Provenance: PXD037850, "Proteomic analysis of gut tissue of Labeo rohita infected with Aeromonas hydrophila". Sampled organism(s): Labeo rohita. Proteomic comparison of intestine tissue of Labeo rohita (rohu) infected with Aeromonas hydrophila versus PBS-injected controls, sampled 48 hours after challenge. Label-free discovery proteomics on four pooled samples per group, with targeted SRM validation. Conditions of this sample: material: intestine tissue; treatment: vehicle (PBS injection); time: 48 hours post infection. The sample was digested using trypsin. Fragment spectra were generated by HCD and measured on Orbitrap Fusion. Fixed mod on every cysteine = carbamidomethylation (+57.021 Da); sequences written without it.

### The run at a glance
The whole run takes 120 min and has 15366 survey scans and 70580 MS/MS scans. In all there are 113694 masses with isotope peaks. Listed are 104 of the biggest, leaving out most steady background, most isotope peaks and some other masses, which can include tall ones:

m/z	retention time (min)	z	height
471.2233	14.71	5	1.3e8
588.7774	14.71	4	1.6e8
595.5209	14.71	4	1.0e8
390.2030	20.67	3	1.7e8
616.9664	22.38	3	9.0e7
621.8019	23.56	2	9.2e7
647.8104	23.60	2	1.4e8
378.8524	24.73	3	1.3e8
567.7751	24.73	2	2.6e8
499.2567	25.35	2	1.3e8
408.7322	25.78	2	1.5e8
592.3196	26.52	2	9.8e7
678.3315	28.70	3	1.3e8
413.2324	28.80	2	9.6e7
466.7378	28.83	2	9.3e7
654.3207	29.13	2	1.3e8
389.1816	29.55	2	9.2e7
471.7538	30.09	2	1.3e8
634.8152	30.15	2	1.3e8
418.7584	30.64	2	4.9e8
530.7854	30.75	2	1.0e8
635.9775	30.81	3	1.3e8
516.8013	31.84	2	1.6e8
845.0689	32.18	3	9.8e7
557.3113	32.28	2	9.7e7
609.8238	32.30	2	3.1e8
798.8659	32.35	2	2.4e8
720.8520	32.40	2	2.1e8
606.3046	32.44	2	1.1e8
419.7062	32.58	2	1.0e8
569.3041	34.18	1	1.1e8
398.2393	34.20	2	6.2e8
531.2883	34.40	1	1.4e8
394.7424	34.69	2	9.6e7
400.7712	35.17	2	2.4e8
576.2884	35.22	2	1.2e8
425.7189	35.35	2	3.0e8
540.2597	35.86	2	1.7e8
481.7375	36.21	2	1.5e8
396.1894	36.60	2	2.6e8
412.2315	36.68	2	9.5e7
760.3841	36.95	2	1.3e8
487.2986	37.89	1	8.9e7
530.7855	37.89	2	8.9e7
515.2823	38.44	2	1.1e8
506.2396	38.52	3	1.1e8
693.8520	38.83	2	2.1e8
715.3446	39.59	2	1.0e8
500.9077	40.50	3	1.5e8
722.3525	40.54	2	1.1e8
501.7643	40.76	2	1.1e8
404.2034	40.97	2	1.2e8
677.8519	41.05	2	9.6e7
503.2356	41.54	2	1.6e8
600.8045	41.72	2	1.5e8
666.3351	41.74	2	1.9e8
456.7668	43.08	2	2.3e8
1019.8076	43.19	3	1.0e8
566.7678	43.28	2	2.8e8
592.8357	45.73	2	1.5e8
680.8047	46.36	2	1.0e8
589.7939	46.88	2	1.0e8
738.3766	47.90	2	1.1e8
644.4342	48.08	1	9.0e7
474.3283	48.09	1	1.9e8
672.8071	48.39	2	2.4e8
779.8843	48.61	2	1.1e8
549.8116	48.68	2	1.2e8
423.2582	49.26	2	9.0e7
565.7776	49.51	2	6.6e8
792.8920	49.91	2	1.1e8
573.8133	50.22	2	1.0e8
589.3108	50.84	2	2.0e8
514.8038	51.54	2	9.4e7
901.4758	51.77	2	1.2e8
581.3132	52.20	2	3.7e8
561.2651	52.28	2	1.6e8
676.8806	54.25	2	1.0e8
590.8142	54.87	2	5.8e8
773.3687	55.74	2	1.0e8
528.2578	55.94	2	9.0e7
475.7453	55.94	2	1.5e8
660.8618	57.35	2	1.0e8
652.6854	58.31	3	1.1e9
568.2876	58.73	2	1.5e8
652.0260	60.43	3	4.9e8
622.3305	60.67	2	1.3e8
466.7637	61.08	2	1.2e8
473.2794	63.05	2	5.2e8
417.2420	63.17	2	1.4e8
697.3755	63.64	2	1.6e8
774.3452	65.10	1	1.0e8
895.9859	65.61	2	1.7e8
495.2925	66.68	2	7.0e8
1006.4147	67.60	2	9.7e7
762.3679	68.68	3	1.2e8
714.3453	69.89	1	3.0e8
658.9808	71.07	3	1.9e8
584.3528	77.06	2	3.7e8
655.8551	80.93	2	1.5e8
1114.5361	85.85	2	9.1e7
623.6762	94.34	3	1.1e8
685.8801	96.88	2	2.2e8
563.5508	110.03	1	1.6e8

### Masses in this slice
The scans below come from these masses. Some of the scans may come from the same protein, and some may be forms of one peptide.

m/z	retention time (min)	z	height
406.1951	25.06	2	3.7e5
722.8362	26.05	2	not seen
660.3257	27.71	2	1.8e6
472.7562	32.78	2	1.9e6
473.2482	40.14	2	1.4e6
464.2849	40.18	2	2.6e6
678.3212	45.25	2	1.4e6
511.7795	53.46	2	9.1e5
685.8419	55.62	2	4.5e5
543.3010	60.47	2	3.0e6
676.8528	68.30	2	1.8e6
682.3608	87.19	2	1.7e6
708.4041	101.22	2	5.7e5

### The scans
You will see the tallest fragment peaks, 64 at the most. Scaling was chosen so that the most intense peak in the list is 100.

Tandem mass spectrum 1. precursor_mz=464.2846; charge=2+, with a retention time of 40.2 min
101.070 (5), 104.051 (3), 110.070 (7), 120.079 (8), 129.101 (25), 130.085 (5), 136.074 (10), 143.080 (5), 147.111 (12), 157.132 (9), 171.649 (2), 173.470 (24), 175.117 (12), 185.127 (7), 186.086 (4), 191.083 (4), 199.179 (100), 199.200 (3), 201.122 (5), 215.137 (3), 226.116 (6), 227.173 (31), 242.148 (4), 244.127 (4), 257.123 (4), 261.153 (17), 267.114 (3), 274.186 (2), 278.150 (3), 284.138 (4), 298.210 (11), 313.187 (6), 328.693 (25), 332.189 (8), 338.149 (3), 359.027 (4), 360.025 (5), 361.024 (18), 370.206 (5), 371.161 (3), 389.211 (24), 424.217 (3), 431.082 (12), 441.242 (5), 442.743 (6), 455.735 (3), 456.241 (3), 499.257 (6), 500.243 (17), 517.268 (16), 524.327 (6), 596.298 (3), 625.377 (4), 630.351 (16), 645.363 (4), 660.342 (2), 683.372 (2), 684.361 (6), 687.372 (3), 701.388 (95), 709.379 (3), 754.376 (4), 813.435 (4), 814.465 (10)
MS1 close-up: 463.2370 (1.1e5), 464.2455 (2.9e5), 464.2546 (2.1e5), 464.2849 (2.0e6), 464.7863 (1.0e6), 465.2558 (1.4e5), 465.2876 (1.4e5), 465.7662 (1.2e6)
Assigned peaks: 199.179 [a2], 701.388 [y7], 227.173 [b2], 129.101 [y1-H2O], 389.211 [y4], 261.153 [y2], 500.243 [y5-NH3], 630.351 [y6], 517.268 [y5], 147.111 [y1], 298.210 [b3], 814.465 [y8], 157.132 [IA-CO internal], 332.189 [y3], 185.127 [IA internal], 684.361 [y7-NH3], 130.085 [y1-NH3], 370.206 [ALQG internal], 101.070 [immonium Q], 242.148 [LQ internal], 244.127 [y2-NH3], 186.086 [QG internal], 257.123 [QGA internal], 371.161 [QGAN internal]
Peptide: LIALQGANK 0.99
Source protein: Zinc-binding protein A33 (H4Q32_004326, A0ABQ8MY51)

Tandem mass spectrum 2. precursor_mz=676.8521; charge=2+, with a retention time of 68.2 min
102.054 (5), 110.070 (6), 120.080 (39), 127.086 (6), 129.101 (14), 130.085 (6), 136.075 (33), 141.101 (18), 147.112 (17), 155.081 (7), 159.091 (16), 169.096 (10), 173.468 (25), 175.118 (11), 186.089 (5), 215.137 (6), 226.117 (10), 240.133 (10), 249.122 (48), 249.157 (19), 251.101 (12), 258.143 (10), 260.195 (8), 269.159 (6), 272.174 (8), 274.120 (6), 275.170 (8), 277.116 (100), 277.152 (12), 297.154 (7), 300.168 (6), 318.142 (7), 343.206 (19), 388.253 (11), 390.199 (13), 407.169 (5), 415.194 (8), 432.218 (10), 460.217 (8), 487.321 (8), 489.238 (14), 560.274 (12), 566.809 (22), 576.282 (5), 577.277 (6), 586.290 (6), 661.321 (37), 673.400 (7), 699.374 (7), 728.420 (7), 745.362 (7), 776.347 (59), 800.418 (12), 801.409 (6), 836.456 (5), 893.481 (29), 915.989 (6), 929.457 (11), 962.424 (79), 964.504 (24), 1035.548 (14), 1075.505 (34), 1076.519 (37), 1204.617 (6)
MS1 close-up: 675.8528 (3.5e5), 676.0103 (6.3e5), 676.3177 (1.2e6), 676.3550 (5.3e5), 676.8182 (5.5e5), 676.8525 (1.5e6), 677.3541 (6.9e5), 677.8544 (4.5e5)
Assigned peaks: 136.075 [immonium Y], 893.481 [y7], 566.809 [y10²⁺], 147.112 [y1], 159.091 [immonium W], 129.101 [y1-H2O], 1035.548 [y9], 388.253 [y3], 258.143 [y2-NH3], 275.170 [y2], 460.217 [b5], 487.321 [y4], 673.400 [y5], 318.142 [b3], 130.085 [y1-NH3], 836.456 [y6]
Peptide: YGPAAGYWVIQK 0.99
Source protein: Zinc-binding protein A33 (H4Q32_004326, A0ABQ8MY51)
Another precursor seems to contribute: FEIWDTAGQER [z=2] - 175.118 [y1], 277.116 [b2], 390.199 [b3], 432.218 [y3], 489.238 [y4], 560.274 [y5], 576.282 [b4], 661.321 [y6], 776.347 [y7], 962.424 [y8], 1075.505 [y9]

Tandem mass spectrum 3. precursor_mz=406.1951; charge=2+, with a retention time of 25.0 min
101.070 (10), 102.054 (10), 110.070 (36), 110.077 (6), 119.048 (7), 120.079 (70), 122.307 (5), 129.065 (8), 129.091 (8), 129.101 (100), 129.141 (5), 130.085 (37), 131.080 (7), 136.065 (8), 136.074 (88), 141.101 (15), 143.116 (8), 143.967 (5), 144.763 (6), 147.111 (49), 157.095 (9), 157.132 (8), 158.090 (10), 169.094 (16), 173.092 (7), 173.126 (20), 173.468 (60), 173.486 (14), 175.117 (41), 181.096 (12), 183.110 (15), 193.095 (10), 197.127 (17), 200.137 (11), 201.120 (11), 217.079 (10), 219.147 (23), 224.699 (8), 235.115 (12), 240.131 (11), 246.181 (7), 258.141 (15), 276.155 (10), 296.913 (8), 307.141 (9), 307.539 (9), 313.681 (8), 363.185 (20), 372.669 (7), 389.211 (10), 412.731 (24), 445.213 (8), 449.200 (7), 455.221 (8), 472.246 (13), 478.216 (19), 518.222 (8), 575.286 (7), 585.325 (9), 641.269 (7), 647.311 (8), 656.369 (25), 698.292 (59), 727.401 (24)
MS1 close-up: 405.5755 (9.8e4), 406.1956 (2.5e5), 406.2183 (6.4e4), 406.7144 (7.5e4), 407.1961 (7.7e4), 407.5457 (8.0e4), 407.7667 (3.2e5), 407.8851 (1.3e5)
Assigned peaks: 129.101 [y1-H2O], 136.074 [immonium Y], 698.292 [y6], 147.111 [y1], 130.085 [y1-NH3], 363.185 [y3], 478.216 [y4], 258.141 [y2-H2O], 102.054 [immonium E], 276.155 [y2], 143.116 [a2], 518.222 [b5-H2O], 449.200 [b4], 641.269 [y5]
Peptide: IGYDSEK 0.70; else LGYDSEK 0.30
The I/L forms fit the peaks equally well.
Source protein: Zinc-binding protein A33 (H4Q32_004326, A0ABQ8MY51)

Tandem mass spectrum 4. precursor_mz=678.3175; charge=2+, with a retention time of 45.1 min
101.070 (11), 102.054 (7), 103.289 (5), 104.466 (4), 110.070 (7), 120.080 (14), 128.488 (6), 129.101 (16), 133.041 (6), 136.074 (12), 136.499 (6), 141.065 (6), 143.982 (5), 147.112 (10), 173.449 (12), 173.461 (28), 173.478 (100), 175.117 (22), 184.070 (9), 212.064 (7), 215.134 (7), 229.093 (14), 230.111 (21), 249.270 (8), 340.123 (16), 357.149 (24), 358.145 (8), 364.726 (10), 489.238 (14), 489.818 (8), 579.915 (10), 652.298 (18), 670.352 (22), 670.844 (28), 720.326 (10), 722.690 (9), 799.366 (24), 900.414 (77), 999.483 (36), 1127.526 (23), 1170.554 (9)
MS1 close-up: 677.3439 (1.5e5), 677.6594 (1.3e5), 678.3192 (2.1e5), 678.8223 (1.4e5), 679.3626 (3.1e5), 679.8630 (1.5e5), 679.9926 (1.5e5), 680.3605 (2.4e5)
Assigned peaks: 900.414 [y7], 999.483 [y8], 799.366 [y6], 357.149 [b3], 175.117 [y1], 652.298 [y5], 340.123 [b3-NH3], 120.080 [immonium F], 489.238 [y4], 229.093 [b2], 136.074 [immonium Y], 101.070 [immonium Q], 212.064 [b2-NH3], 102.054 [immonium E]
Peptide: NNQVTFYNAER 0.90
Source protein: Zinc-binding protein A33 (H4Q32_004326, A0ABQ8MY51)

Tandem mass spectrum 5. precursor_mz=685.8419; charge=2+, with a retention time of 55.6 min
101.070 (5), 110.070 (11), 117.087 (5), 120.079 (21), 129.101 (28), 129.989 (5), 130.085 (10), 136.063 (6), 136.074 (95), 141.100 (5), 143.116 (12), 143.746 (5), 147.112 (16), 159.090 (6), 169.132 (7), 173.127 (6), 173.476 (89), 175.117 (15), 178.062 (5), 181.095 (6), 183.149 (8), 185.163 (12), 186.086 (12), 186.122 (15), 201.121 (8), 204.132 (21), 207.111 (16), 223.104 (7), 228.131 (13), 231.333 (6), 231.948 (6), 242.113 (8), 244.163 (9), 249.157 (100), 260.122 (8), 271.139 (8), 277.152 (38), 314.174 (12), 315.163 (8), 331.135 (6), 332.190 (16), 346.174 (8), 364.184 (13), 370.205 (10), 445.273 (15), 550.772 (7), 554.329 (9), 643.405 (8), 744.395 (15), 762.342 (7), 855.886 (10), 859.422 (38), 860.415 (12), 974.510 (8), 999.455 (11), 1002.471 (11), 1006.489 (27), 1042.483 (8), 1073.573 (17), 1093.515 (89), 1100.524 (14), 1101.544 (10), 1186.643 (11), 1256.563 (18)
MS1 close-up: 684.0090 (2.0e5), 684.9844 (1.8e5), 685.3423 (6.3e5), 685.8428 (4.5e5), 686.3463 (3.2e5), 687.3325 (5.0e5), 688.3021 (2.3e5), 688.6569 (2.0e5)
Assigned peaks: 249.157 [a2], 136.074 [immonium Y], 1093.515 [y10], 859.422 [y8], 277.152 [b2], 129.101 [y1-H2O], 1006.489 [y9], 204.132 [y2], 120.079 [immonium F], 332.190 [y3], 147.112 [y1], 186.122 [y2-H2O], 744.395 [y7], 445.273 [y4], 364.184 [b3], 186.086 [QG internal], 370.205 [QLQ internal], 130.085 [y1-NH3], 315.163 [y3-NH3], 346.174 [b3-H2O], 101.070 [immonium Q]
Peptide: IYSFDGNQLQGK selected as M+1 0.99
Source protein: Zinc-binding protein A33 (H4Q32_004326, A0ABQ8MY51)

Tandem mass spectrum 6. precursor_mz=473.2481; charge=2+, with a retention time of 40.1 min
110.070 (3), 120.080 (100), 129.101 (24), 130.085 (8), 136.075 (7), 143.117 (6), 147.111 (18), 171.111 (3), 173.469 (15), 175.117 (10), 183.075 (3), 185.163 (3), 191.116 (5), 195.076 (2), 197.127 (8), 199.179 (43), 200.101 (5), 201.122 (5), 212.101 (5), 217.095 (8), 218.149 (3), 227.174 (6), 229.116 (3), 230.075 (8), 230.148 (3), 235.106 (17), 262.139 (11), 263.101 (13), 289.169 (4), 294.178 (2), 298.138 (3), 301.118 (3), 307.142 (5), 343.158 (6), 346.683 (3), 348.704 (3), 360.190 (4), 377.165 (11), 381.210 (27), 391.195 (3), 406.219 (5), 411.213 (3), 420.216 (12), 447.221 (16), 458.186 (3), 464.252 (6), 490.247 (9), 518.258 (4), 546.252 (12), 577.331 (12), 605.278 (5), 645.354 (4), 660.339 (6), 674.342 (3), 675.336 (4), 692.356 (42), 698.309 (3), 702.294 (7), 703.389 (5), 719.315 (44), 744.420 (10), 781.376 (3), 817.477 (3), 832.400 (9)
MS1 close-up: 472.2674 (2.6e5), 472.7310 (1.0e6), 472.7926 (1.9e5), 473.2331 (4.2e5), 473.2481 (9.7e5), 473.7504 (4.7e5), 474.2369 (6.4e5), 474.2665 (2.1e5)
Assigned peaks: 719.315 [y6], 199.179 [a2], 129.101 [y1-H2O], 147.111 [y1], 262.139 [y2], 377.165 [y3], 490.247 [y4], 832.400 [y7], 130.085 [y1-NH3], 702.294 [y6-NH3], 227.174 [b2], 343.158 [IND internal], 605.278 [y5], 458.186 [NDLD internal]
Peptide: LINDLDDK 0.99
Source protein: Zinc-binding protein A33 (H4Q32_004326, A0ABQ8MY51)

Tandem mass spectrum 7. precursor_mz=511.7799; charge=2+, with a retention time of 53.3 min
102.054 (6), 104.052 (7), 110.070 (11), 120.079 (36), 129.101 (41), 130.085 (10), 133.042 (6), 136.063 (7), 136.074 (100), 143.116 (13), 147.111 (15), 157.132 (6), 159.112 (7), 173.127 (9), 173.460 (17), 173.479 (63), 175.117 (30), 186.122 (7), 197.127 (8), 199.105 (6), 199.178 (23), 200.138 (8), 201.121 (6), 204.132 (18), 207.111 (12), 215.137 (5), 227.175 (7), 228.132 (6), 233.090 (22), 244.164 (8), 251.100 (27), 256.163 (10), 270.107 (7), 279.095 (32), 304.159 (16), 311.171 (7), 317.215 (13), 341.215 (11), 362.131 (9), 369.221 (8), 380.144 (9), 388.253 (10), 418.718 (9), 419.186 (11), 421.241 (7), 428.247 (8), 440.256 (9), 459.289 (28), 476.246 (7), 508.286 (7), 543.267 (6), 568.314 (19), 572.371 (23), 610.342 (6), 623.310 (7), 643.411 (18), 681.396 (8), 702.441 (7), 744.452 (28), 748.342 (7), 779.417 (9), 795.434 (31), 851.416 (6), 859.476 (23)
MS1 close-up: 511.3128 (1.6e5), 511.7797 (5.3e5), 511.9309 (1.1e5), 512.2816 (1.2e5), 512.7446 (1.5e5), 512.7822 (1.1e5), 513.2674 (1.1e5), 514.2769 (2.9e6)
Assigned peaks: 136.074 [immonium Y], 129.101 [y1-H2O], 279.095 [b2], 459.289 [y5], 744.452 [y8], 251.100 [a2], 572.371 [y6], 859.476 [y9], 204.132 [y2], 643.411 [y7], 147.111 [y1], 317.215 [y3], 388.253 [y4], 256.163 [AIA internal], 130.085 [y1-NH3], 362.131 [b3-H2O], 380.144 [b3], 186.122 [y2-H2O], 421.241 [y9-H2O²⁺]
Peptide: YDTAIAALGK 0.99
Source protein: Zinc-binding protein A33 (H4Q32_004326, A0ABQ8MY51)
Another precursor seems to contribute: LLNIQAPPR [z=2] - 175.117 [y1], 227.175 [b2], 341.215 [b3], 369.221 [y3], 440.256 [y4], 568.314 [y5], 681.396 [y6]

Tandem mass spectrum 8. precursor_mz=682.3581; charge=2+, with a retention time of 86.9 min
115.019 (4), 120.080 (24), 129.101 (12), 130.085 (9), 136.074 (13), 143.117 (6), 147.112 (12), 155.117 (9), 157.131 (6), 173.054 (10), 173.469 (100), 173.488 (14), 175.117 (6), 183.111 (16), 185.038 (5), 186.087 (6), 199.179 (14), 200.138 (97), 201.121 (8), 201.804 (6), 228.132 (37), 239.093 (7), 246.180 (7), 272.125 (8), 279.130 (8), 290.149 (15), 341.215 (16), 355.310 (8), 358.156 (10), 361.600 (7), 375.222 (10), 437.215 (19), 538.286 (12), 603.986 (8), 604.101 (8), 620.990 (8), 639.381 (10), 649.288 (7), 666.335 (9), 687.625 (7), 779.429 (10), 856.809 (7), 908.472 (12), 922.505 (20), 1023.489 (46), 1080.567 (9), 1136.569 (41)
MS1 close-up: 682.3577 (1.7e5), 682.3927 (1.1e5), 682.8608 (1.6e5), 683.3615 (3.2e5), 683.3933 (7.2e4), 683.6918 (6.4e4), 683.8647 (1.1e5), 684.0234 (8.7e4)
Assigned peaks: 200.138 [a2], 1023.489 [y8], 1136.569 [y9], 228.132 [b2], 341.215 [b3], 136.074 [immonium Y], 538.286 [y4], 908.472 [y7], 129.101 [y1-H2O], 147.112 [y1], 779.429 [y6], 375.222 [y3], 358.156 [IDE internal], 666.335 [y5], 130.085 [y1-NH3]
Peptide: NLIDEIQYLDK 0.99
Source protein: Zinc-binding protein A33 (H4Q32_004326, A0ABQ8MY51)

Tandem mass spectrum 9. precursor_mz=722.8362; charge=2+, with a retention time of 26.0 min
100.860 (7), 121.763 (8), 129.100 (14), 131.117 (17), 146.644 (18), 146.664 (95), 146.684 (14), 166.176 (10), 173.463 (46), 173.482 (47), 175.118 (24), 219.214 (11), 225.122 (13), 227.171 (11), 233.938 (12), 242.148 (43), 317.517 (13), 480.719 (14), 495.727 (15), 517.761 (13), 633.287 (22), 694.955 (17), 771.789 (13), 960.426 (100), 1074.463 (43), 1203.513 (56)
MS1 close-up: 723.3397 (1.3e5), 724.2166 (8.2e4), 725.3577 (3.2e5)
Assigned peaks: 960.426 [y8], 1203.513 [y10], 242.148 [b2], 1074.463 [y9], 175.118 [y1], 633.287 [y5], 480.719 [y8²⁺], 225.122 [b2-NH3]
Peptide: LQENPTEQNSER 0.90
Source protein: Zinc-binding protein A33 (H4Q32_004326, A0ABQ8MY51)

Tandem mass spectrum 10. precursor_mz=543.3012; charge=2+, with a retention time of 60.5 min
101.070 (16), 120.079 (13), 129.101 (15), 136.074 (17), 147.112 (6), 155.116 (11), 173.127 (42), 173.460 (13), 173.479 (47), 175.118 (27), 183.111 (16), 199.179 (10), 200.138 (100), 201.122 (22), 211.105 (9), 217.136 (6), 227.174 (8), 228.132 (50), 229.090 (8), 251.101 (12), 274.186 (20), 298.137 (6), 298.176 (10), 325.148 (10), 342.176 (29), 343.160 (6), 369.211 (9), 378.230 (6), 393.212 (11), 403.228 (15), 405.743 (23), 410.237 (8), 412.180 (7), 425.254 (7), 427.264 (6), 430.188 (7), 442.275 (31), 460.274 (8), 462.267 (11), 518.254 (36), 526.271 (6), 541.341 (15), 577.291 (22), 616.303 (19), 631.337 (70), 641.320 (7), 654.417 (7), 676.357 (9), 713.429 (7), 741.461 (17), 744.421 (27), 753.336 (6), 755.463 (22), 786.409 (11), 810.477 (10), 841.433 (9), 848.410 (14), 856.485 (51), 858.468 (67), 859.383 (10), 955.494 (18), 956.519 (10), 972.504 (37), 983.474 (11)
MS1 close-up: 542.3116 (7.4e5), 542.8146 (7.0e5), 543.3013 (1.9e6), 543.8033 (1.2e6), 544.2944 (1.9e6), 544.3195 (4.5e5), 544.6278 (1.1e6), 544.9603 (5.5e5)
Assigned peaks: 200.138 [a2], 631.337 [y5], 858.468 [y7], 228.132 [b2], 972.504 [y8], 518.254 [y4], 342.176 [b3], 175.118 [y1], 744.421 [y6], 274.186 [y2], 403.228 [y3], 199.179 [LL-CO internal], 325.148 [b3-NH3], 211.105 [b2-NH3], 841.433 [y7-NH3], 227.174 [LL internal], 229.090 [NN internal]
Peptide: INNLLDEVR 0.99
Source protein: Zinc-binding protein A33 (H4Q32_004326, A0ABQ8MY51)
Another precursor seems to contribute: IKDLLAEGDVDSLSR [z=3] - 462.267 [y4], 577.291 [y5], 654.417 [b6], 676.357 [y6], 848.410 [y8]

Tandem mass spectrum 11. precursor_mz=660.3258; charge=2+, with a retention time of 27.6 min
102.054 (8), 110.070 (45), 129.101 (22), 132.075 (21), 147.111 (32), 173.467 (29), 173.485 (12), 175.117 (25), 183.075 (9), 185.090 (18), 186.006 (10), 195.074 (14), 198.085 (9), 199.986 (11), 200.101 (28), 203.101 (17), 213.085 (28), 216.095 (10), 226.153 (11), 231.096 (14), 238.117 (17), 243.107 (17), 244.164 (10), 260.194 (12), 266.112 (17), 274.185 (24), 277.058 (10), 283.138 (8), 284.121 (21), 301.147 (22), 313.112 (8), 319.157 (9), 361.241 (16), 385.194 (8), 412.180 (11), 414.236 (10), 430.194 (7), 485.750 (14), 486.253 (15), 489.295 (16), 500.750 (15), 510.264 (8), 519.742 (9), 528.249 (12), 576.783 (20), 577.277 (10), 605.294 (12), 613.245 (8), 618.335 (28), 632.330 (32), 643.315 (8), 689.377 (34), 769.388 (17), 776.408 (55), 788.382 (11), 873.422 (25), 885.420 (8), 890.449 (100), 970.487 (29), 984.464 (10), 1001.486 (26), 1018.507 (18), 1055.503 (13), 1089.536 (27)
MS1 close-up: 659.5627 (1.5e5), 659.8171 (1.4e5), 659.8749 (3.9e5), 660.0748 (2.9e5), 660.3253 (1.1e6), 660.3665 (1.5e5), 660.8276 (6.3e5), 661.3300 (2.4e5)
Assigned peaks: 890.449 [y8], 776.408 [y7], 689.377 [y6], 147.111 [y1], 618.335 [y5], 200.101 [AQ internal], 213.085 [b2-H2O], 1089.536 [y10], 1001.486 [y9-NH3], 873.422 [y8-NH3], 129.101 [y1-H2O], 301.147 [TAQ internal], 284.121 [b3-H2O], 1018.507 [y9], 203.101 [a2], 243.107 [QN internal], 489.295 [y4], 361.241 [y3], 500.750 [y9-H2O²⁺], 231.096 [b2], 260.194 [y2], 412.180 [b4-H2O], 102.054 [a1], 283.138 [TAQ-H2O internal], 613.245 [b6-H2O], 430.194 [b4]
Peptide: ETAQNSAEQTIK 0.99
Source protein: Zinc-binding protein A33 (H4Q32_004326, A0ABQ8MY51)

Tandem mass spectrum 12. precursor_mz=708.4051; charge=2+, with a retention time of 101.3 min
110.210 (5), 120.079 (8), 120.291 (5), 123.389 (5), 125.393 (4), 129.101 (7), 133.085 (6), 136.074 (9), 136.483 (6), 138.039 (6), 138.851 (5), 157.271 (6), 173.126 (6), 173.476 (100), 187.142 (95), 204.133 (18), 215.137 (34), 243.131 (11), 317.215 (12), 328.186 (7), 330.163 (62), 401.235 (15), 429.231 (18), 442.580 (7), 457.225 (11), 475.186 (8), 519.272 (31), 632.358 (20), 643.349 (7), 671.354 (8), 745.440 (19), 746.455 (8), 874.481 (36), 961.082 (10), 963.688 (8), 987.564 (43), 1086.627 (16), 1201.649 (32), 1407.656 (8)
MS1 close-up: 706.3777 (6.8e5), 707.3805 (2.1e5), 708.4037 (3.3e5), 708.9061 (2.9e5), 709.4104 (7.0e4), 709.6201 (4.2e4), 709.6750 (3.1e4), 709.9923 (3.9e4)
Assigned peaks: 187.142 [a2], 330.163 [b3], 987.564 [y9], 874.481 [y8], 215.137 [b2], 1201.649 [y11], 519.272 [y5], 632.358 [y6], 745.440 [y7], 204.133 [y2], 429.231 [b4], 1086.627 [y10], 401.235 [a4], 317.215 [y3], 243.131 [LE internal], 457.225 [DVLE internal], 671.354 [b6], 328.186 [LDV internal], 129.101 [y1-H2O]
Peptide: TLDVLELLSDIGK 0.99
Source protein: Zinc-binding protein A33 (H4Q32_004326, A0ABQ8MY51)

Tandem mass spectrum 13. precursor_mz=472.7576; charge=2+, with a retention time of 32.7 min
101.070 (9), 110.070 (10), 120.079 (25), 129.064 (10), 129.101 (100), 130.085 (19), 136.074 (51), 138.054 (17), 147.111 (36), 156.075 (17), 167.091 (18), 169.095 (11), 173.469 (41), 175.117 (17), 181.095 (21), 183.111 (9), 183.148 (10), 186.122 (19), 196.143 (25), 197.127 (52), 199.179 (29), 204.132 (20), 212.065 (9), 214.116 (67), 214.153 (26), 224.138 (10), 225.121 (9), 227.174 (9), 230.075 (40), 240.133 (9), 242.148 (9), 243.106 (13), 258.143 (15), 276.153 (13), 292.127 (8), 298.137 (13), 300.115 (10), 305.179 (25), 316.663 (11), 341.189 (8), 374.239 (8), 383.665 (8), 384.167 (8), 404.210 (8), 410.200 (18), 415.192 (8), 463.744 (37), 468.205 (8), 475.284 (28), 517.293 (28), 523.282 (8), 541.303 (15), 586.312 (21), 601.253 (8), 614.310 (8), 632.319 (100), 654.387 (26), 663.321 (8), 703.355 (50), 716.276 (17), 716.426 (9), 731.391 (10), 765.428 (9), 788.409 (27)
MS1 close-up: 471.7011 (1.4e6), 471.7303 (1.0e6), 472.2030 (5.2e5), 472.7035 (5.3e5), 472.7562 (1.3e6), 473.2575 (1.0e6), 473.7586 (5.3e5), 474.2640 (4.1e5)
Assigned peaks: 129.101 [y1-H2O], 632.319 [y5], 703.355 [y6], 463.744 [parent-H2O²⁺], 147.111 [y1], 517.293 [y4], 214.153 [a2], 130.085 [y1-NH3], 410.200 [b4-H2O], 258.143 [y2-H2O], 276.153 [y2], 316.663 [y5²⁺], 224.138 [b2-H2O], 225.121 [b2-NH3], 242.148 [b2], 101.070 [a1], 614.310 [y5-H2O], 404.210 [y3], 523.282 [b5-H2O]
Peptide: QIADLQEK 0.99
Source protein: Zinc-binding protein A33 (H4Q32_004326, A0ABQ8MY51)

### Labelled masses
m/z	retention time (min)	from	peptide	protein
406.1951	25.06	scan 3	IGYDSEK (I or L uncertain)	Zinc-binding protein A33 (A0ABQ8MY51)
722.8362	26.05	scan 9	LQENPTEQNSER	Zinc-binding protein A33 (A0ABQ8MY51)
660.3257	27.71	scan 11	ETAQNSAEQTIK	Zinc-binding protein A33 (A0ABQ8MY51)
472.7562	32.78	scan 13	QIADLQEK	Zinc-binding protein A33 (A0ABQ8MY51)
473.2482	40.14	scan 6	LINDLDDK	Zinc-binding protein A33 (A0ABQ8MY51)
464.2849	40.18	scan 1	LIALQGANK	Zinc-binding protein A33 (A0ABQ8MY51)
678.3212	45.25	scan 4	NNQVTFYNAER	Zinc-binding protein A33 (A0ABQ8MY51)
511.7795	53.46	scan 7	YDTAIAALGK	Zinc-binding protein A33 (A0ABQ8MY51)
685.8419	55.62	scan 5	IYSFDGNQLQGK selected as M+1	Zinc-binding protein A33 (A0ABQ8MY51)
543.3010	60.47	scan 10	INNLLDEVR	Zinc-binding protein A33 (A0ABQ8MY51)
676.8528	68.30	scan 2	YGPAAGYWVIQK	Zinc-binding protein A33 (A0ABQ8MY51)
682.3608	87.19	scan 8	NLIDEIQYLDK	Zinc-binding protein A33 (A0ABQ8MY51)
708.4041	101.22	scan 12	TLDVLELLSDIGK	Zinc-binding protein A33 (A0ABQ8MY51)

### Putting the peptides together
- Scans 1, 2, 3, 4, 5, 6, 7, 8, 9, 10, 11, 12 and 13: 13 peptides of Zinc-binding protein A33 (H4Q32_004326, A0ABQ8MY51). These scans cover residues 465-472, 556-567, 601-609, 654-664, 701-725, 825-841, 997-1013, 1043-1054, 1086-1096 and 1100-1111 of its 1140 residues.